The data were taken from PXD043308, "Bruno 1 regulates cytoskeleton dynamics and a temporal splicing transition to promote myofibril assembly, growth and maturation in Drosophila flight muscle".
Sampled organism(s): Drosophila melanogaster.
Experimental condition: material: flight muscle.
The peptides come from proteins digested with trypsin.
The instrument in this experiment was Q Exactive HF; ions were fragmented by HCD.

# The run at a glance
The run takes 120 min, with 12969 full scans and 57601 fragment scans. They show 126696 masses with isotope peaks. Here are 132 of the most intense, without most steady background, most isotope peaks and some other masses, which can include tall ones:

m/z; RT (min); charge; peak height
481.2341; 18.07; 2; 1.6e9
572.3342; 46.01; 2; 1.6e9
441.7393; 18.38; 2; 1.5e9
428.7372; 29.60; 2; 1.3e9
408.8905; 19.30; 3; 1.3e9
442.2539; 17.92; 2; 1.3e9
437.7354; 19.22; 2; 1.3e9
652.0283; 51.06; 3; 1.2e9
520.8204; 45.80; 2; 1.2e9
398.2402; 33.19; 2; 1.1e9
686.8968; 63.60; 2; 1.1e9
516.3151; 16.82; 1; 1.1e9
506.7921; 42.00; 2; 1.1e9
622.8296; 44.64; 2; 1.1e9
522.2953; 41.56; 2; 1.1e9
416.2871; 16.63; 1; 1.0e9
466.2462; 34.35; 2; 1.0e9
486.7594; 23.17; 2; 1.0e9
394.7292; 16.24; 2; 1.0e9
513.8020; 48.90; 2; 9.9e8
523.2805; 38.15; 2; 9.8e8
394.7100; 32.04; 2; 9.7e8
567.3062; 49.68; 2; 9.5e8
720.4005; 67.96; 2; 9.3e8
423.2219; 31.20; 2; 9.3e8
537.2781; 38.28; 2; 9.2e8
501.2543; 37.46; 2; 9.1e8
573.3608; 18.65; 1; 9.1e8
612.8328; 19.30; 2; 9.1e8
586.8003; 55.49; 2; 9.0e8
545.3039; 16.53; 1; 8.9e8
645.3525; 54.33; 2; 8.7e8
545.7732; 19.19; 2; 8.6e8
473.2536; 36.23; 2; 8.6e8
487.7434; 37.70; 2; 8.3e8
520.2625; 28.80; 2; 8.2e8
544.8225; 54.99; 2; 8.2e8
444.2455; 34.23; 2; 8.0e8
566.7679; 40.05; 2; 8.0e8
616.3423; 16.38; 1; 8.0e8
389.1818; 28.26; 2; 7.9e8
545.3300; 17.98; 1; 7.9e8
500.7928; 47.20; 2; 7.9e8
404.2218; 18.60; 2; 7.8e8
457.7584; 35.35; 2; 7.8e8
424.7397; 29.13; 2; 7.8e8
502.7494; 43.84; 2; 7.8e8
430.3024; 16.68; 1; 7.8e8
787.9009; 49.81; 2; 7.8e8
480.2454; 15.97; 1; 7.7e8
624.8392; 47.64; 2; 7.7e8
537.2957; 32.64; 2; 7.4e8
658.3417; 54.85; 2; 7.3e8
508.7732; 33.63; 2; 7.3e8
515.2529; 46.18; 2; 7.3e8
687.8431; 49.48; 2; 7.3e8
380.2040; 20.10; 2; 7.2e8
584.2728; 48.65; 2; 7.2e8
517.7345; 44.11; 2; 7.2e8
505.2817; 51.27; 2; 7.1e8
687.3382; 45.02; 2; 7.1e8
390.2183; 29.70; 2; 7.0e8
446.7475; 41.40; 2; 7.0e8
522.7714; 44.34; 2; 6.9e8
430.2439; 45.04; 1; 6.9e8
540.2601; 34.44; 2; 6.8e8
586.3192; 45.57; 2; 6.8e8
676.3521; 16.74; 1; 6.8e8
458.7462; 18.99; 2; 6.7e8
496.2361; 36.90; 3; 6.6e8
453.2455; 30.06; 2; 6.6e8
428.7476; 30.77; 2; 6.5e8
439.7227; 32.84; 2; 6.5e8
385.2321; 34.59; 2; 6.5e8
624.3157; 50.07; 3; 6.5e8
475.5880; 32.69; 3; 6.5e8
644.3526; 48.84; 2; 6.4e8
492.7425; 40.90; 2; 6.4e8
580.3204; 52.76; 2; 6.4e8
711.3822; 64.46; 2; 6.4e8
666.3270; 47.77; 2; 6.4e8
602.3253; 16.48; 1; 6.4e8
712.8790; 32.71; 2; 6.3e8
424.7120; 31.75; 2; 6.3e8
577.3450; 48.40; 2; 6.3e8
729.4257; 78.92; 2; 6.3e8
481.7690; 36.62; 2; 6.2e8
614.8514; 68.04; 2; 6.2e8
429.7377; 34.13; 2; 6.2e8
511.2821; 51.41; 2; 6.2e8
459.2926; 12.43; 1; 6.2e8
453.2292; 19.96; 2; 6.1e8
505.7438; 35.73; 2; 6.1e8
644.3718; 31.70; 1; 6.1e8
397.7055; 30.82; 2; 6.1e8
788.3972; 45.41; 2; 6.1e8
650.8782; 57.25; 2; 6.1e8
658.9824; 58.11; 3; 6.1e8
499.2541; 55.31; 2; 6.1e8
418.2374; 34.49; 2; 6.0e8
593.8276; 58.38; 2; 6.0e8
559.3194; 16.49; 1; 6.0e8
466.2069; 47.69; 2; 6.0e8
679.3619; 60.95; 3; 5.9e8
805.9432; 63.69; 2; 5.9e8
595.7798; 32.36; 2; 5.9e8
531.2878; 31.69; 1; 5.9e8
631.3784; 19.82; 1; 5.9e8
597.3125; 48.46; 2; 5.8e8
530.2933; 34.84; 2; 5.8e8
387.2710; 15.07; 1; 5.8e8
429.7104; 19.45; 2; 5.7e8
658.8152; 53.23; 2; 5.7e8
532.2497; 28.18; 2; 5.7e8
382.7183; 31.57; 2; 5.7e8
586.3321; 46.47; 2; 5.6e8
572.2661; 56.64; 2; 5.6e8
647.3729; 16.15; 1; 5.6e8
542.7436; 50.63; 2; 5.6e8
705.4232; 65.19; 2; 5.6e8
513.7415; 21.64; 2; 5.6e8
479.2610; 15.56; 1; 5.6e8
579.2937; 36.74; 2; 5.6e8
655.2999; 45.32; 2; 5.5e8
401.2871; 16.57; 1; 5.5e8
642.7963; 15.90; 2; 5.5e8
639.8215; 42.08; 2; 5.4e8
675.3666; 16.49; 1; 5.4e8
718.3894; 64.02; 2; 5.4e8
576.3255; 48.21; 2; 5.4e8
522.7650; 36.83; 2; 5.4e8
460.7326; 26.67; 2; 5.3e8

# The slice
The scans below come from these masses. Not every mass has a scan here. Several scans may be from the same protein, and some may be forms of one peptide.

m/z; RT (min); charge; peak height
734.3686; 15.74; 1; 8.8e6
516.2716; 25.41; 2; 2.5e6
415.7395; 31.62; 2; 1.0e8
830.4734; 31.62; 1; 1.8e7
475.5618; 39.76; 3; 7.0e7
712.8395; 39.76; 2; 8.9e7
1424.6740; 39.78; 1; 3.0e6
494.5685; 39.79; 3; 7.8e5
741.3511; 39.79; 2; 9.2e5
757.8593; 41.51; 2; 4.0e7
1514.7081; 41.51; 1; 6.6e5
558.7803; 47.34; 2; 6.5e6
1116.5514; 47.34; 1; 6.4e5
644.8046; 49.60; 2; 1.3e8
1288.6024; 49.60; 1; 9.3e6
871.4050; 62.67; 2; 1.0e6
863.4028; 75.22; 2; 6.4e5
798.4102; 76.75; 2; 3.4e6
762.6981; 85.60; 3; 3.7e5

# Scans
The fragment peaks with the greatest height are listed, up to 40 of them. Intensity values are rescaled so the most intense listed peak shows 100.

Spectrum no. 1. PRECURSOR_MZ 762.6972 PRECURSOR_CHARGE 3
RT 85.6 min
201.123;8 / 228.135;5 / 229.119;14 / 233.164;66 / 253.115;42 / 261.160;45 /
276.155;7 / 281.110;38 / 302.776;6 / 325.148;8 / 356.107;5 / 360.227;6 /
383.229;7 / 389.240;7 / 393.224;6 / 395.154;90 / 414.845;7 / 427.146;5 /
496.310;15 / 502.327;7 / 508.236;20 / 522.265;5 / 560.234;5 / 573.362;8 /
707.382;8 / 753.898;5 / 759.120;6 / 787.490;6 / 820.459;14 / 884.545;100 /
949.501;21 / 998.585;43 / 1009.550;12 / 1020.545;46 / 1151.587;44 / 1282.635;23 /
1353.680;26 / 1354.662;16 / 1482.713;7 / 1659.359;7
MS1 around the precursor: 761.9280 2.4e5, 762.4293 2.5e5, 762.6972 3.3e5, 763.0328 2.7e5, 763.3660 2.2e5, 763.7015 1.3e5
Call: FLVEEDAEAMMAELK[Carbamidomethyl]EAFR
Posterior probability: 0.90
Source protein: Troponin C, isoform 1 (TpnC41C, P47947)
Annotation: 233.164 a2+, 261.160 b2+, 360.227 b3+, 393.224 y3+, 522.265 y4+, 707.382 y5+, 820.459 y6+, 949.501 y7+, 1020.545 y8+, 1151.587 y9+, 1282.635 y10+, 1482.713 y12+

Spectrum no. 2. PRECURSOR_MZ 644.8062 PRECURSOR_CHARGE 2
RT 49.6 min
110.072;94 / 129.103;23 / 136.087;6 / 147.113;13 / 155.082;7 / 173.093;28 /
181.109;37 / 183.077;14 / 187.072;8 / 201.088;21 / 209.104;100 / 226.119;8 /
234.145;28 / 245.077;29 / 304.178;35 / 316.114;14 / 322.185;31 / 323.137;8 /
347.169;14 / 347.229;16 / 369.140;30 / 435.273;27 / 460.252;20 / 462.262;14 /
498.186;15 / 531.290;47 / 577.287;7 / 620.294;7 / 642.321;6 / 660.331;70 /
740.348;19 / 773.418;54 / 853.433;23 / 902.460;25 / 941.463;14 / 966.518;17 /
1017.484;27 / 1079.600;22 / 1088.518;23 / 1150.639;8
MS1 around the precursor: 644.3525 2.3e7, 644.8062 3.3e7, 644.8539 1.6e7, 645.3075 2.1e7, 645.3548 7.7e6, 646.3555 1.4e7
Call: EAADELEALRGD
Posterior probability: 0.99
Source protein: NADH dehydrogenase [ubiquinone] 1 beta subcomplex subunit 5, mitochondrial (ND-SGDH, Q9VTU2)
Annotation: 173.093 a2+, 183.077 b2-H2O+, 201.088 b2+, 316.114 ADE internal, 347.169 y3+, 369.140 b4-H2O+, 460.252 y4+, 498.186 b5-H2O+, 531.290 y5+, 642.321 y6-H2O+, 660.331 y6+, 773.418 y7+, 902.460 y8+, 1017.484 y9+, 1088.518 y10+
Likely also present: HALIIYDDLSK (2+, m/z 644.35): 147.113 y1+, 209.104 b2+, 234.145 y2+, 322.185 b3+, 347.229 y3+, 435.273 b4+, 577.287 y5+, 740.348 y6+, 853.433 y7+, 966.518 y8+, 1079.600 y9+, 1150.639 y10+

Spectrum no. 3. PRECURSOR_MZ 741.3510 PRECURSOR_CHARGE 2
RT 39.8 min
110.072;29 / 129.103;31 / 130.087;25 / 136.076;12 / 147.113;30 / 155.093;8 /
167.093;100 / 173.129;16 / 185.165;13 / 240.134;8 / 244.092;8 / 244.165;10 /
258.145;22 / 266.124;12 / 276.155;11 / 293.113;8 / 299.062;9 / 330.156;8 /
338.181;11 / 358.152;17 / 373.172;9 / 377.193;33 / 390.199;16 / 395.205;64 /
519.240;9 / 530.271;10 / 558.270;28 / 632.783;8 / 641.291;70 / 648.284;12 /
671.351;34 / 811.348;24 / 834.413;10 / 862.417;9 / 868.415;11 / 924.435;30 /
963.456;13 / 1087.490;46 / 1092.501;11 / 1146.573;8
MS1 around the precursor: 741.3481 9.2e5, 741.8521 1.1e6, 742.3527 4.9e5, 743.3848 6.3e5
Call: SLH[Carbamidomethyl]YLYEENEK
Posterior probability: 0.85
Source protein: NADH dehydrogenase [ubiquinone] 1 beta subcomplex subunit 5, mitochondrial (ND-SGDH, Q9VTU2)
Annotation: 110.072 H immonium, 129.103 y1-H2O+, 130.087 y1-NH3+, 136.076 Y immonium, 147.113 y1+, 173.129 a2+, 244.092 EN internal, 258.145 y2-H2O+, 276.155 y2+, 293.113 YE internal, 330.156 H[Carbamidomethyl]Y-CO internal, 358.152 H[Carbamidomethyl]Y internal, 373.172 y3-NH3+, 377.193 b3-H2O+, 390.199 y3+, 395.205 b3+, 519.240 y4+, 530.271 a4+, 558.270 b4+, 632.783 y9-NH3++, 641.291 y9++, 648.284 y5+, 671.351 b5+, 811.348 y6+, 834.413 b6+, 924.435 y7+, 963.456 b7+, 1087.490 y8+, 1092.501 b8+

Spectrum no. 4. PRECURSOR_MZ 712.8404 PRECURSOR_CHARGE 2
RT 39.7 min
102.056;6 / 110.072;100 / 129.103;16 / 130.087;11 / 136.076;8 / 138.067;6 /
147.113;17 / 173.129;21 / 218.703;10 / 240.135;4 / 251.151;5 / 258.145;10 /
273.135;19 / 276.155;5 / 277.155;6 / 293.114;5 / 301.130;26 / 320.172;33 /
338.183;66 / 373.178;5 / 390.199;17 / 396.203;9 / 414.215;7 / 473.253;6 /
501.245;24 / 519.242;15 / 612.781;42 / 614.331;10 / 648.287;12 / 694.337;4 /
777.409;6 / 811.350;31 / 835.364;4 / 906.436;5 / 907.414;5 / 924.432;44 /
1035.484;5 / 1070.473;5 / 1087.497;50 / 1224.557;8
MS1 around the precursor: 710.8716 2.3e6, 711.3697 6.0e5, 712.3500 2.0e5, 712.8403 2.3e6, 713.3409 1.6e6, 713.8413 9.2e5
Compared with scan 3, the neutral mass is about 57.02 Da lighter. The peaks in common include that scan's y1+, y2+, y3+, y4+, y5+, y6+, y7+ and y8+. Shifted by that mass: that scan's b3+ to 338.183, b4+ to 501.245, b5+ to 614.331, b7+ to 906.436, b8+ to 1035.484.
Call: SLHYLYEENEK
Posterior probability: 0.99
Source protein: NADH dehydrogenase [ubiquinone] 1 beta subcomplex subunit 5, mitochondrial (ND-SGDH, Q9VTU2)
Annotation: 102.056 E immonium, 110.072 H immonium, 129.103 y1-H2O+, 130.087 y1-NH3+, 136.076 Y immonium, 147.113 y1+, 173.129 a2+, 251.151 LH internal, 258.145 y2-H2O+, 273.135 HY-CO internal, 276.155 y2+, 277.155 YL internal, 293.114 YE internal, 301.130 HY internal, 320.172 b3-H2O+, 338.183 b3+, 390.199 y3+, 414.215 LHY internal, 473.253 a4+, 501.245 b4+, 519.242 y4+, 612.781 y9++, 614.331 b5+, 648.287 y5+, 811.350 y6+, 906.436 b7+, 907.414 y7-NH3+, 924.432 y7+, 1035.484 b8+, 1070.473 y8-NH3+, 1087.497 y8+, 1224.557 y9+

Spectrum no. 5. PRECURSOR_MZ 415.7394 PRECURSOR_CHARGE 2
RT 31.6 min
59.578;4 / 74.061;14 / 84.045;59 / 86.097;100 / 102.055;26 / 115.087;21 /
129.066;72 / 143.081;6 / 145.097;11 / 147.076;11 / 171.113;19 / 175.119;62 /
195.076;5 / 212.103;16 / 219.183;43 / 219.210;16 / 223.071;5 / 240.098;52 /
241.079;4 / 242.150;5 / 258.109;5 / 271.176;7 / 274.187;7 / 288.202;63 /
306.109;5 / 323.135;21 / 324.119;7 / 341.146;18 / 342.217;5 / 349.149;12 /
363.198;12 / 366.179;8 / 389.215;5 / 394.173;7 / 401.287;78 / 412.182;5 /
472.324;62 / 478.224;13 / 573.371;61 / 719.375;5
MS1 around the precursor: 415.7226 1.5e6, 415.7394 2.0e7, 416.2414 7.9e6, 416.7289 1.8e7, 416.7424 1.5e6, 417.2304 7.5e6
Call: EQTALLR
Posterior probability: 0.99
Source protein: Troponin C, isoform 1 (TpnC41C, P47947)
Annotation: 74.061 T immonium, 84.045 E-H2O immonium, 86.097 L/I immonium, 102.055 a1+, 175.119 y1+, 240.098 b2-H2O+, 241.079 b2-NH3+, 258.109 b2+, 271.176 y2-NH3+, 288.202 y2+, 341.146 b3-H2O+, 342.217 y6-H2O++, 401.287 y3+, 412.182 b4-H2O+, 472.324 y4+, 573.371 y5+

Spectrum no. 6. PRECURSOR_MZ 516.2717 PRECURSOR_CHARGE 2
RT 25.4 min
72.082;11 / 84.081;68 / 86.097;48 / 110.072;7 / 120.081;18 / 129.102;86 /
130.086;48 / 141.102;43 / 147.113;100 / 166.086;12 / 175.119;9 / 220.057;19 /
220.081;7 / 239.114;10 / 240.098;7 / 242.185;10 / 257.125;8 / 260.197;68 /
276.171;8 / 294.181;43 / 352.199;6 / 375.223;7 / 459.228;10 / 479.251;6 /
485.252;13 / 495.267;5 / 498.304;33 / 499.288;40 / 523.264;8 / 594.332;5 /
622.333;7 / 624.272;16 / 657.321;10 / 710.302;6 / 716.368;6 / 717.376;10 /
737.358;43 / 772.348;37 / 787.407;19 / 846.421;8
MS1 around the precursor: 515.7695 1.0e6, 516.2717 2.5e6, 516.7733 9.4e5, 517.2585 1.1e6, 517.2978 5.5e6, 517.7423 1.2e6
Call: K[Carbamidomethyl]ENLDDLK
Posterior probability: 0.75
Other contenders: [Carbamidomethyl]-KENLDDLK, probability 0.10
The peaks do not settle the modification site.
Source protein: Sodium/potassium-transporting ATPase subunit alpha (Atpalpha, P13607)
Annotation under the best match: 84.081 K-NH3 immonium, 86.097 L/I immonium, 129.102 y1-H2O+, 130.086 y1-NH3+, 147.113 y1+, 242.185 y2-H2O+, 260.197 y2+, 375.223 y3+, 657.321 b5+, 717.376 y6+, 772.348 b6+, 846.421 y7+

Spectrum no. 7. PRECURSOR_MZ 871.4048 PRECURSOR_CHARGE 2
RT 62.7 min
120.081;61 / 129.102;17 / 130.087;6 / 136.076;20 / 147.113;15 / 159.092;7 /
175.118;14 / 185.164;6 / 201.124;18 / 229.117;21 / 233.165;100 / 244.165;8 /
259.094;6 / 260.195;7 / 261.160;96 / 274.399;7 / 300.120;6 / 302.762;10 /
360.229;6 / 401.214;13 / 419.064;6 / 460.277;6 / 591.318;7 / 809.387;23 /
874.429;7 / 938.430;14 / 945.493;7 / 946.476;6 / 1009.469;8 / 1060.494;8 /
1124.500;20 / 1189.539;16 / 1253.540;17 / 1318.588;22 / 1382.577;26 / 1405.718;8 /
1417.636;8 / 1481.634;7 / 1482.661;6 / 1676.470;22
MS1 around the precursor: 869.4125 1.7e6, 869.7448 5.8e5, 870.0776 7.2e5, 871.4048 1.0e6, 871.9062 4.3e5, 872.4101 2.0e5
Compared with scan 1, this peptide measures about 544.27 Da lighter. Shared peaks include scan 1's b2+ and b3+. Shifted by that mass: that scan's y12+ to 938.430 (y8+ here).
Call: FLVEEDAEAM[Oxidation]MAELK
Posterior probability: 0.95
Source protein: Troponin C, isoform 1 (TpnC41C, P47947)
Annotation: 120.081 F immonium, 129.102 y1-H2O+, 130.087 y1-NH3+, 147.113 y1+, 201.124 VE-CO internal, 229.117 VE internal, 233.165 a2+, 259.094 EE internal, 260.195 y2+, 261.160 b2+, 360.229 b3+, 460.277 y4+, 591.318 y5+, 809.387 y7+, 874.429 y8-CH4SO+, 938.430 y8+, 1009.469 y9+, 1060.494 y10-CH4SO+, 1124.500 y10+, 1189.539 y11-CH4SO+, 1253.540 y11+, 1318.588 y12-CH4SO+, 1382.577 y12+, 1481.634 y13+

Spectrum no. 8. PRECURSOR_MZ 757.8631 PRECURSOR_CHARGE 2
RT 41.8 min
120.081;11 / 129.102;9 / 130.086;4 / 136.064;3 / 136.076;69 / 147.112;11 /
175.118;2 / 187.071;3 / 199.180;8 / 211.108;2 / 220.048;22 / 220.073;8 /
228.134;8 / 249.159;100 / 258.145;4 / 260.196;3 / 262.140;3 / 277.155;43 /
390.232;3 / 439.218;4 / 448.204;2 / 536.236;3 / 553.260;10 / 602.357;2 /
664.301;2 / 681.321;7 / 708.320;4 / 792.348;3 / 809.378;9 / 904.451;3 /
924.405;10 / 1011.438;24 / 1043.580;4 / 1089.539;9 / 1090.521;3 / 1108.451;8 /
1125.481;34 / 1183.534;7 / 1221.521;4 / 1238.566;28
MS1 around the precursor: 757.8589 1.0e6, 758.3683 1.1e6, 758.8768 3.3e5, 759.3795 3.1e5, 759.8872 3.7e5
Call: YILNSDQQNYEK
Posterior probability: 0.99
Source protein: NADH dehydrogenase [ubiquinone] 1 beta subcomplex subunit 5, mitochondrial (ND-SGDH, Q9VTU2)
Annotation: 129.102 y1-H2O+, 130.086 y1-NH3+, 136.076 Y immonium, 147.112 y1+, 228.134 LN internal, 249.159 a2+, 258.145 y2-H2O+, 277.155 b2+, 439.218 y3+, 536.236 y4-NH3+, 553.260 y4+, 681.321 y5+, 792.348 y6-NH3+, 809.378 y6+, 924.405 y7+, 1011.438 y8+, 1108.451 y9-NH3+, 1125.481 y9+, 1238.566 y10+

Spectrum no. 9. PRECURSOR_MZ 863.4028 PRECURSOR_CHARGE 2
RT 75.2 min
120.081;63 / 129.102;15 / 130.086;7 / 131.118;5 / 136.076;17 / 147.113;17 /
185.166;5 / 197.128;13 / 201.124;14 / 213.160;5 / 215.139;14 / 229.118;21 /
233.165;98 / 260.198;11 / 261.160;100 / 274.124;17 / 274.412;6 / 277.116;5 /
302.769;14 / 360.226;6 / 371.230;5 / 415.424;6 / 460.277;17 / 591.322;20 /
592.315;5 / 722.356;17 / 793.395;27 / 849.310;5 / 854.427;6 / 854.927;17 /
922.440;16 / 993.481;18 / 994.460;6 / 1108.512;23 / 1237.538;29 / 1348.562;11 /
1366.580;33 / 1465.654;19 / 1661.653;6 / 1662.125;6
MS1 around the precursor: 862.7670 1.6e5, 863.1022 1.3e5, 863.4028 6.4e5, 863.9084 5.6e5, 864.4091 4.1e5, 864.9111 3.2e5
Against scan 7, this peptide measures about 16.00 Da lighter. Recurring here: that scan's b2+, b3+, y1+, y2+, y4+ and y5+. Shifted by that mass: scan 7's y7+ to 793.395, y8+ to 922.440, y9+ to 993.481, y10+ to 1108.512, y11+ to 1237.538.
Call: FLVEEDAEAMMAELK
Posterior probability: 0.90
Source protein: Troponin C, isoform 1 (TpnC41C, P47947)
Annotation: 120.081 F immonium, 129.102 y1-H2O+, 130.086 y1-NH3+, 147.113 y1+, 185.166 LV-CO internal, 201.124 VE-CO internal, 213.160 LV internal, 229.118 VE internal, 233.165 a2+, 260.198 y2+, 261.160 b2+, 360.226 b3+, 371.230 y3-H2O+, 460.277 y4+, 591.322 y5+, 722.356 y6+, 793.395 y7+, 922.440 y8+, 993.481 y9+, 1108.512 y10+, 1237.538 y11+, 1348.562 y12-H2O+, 1366.580 y12+, 1465.654 y13+

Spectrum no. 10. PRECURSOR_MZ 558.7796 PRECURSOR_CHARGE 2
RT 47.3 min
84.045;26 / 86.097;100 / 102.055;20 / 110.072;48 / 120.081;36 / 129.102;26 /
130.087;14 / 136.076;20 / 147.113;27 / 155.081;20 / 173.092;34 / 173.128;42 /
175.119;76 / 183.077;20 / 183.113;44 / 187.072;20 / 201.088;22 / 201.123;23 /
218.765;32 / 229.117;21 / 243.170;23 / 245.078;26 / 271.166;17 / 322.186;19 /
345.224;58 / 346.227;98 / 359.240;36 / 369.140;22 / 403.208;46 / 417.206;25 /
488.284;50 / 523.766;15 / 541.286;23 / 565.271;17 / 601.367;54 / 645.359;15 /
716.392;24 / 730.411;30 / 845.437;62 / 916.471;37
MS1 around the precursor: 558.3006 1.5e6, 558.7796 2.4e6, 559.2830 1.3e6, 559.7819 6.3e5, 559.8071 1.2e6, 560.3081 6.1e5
Against scan 2, this peptide measures about 172.05 Da lighter. Recurring here: that scan's b2+. Moved by the same mass: that scan's y3+ to 175.119 (y1+ here), y5+ to 359.240 (y3+ here), y6+ to 488.284 (y4+ here), y7+ to 601.367 (y5+ here), y8+ to 730.411 (y6+ here).
Call: EAADELEALR
Posterior probability: 0.99
Source protein: NADH dehydrogenase [ubiquinone] 1 beta subcomplex subunit 5, mitochondrial (ND-SGDH, Q9VTU2)
Annotation: 84.045 E-H2O immonium, 86.097 L/I immonium, 102.055 a1+, 173.092 a2+, 175.119 y1+, 183.077 b2-H2O+, 187.072 AD internal, 201.088 b2+, 245.078 DE internal, 359.240 y3+, 369.140 b4-H2O+, 488.284 y4+, 601.367 y5+, 730.411 y6+, 845.437 y7+, 916.471 y8+

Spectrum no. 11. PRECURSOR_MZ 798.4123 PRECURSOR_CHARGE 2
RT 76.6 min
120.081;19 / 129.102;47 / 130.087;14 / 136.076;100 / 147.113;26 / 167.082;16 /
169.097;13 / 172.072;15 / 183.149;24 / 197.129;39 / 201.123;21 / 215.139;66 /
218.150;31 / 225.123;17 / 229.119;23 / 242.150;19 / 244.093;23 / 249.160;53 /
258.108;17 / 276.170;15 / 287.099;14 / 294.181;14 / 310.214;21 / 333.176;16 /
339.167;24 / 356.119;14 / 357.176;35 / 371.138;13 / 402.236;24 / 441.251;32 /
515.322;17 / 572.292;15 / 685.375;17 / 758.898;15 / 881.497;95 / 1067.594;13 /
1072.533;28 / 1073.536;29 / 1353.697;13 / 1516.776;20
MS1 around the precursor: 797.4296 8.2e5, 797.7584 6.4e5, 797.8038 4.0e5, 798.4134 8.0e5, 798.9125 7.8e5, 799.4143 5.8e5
Call: EINGDSVPVLMFFK
Posterior probability: 0.99
Source protein: Translationally-controlled tumor protein homolog (Tctp, Q9VGS2)
Annotation: 120.081 F immonium, 129.102 y1-H2O+, 130.087 y1-NH3+, 147.113 y1+, 215.139 a2+, 225.123 b2-H2O+, 276.170 y2-H2O+, 287.099 NGD internal, 294.181 y2+, 310.214 PVL internal, 339.167 b3-H2O+, 357.176 b3+, 441.251 y3+, 572.292 y4+, 685.375 y5+, 881.497 y7+, 1067.594 y9+, 1353.697 y12+

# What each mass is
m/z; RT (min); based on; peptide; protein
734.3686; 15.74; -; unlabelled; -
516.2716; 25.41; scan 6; K[Carbamidomethyl]ENLDDLK (site uncertain); Atpalpha
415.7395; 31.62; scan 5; EQTALLR; TpnC41C
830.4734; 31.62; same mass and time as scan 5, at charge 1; EQTALLR; TpnC41C
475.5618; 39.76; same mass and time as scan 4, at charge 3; SLHYLYEENEK; ND-SGDH
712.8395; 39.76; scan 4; SLHYLYEENEK; ND-SGDH
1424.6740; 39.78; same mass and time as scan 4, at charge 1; SLHYLYEENEK; ND-SGDH
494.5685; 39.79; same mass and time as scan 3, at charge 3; SLH[Carbamidomethyl]YLYEENEK; ND-SGDH
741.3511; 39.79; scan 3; SLH[Carbamidomethyl]YLYEENEK; ND-SGDH
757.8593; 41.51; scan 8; YILNSDQQNYEK; ND-SGDH
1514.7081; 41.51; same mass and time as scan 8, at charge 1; YILNSDQQNYEK; ND-SGDH
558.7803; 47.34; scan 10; EAADELEALR; ND-SGDH
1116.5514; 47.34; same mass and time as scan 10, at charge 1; EAADELEALR; ND-SGDH
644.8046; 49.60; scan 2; EAADELEALRGD; ND-SGDH
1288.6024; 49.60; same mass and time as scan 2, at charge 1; EAADELEALRGD; ND-SGDH
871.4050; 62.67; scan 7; FLVEEDAEAM[Oxidation]MAELK; TpnC41C
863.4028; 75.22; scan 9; FLVEEDAEAMMAELK; TpnC41C
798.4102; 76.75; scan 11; EINGDSVPVLMFFK; Tctp
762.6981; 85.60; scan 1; FLVEEDAEAMMAELK[Carbamidomethyl]EAFR; TpnC41C

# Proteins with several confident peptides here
- Scans 1, 5, 7 and 9: 3 peptides of Troponin C, isoform 1 (TpnC41C, P47947). These scans cover residues 8-14 and 76-94 of its 154 residues.
- Scans 2, 3, 4, 8 and 10: 4 peptides of NADH dehydrogenase [ubiquinone] 1 beta subcomplex subunit 5, mitochondrial (ND-SGDH, Q9VTU2). These scans cover residues 115-137 and 175-186 of its 186 residues.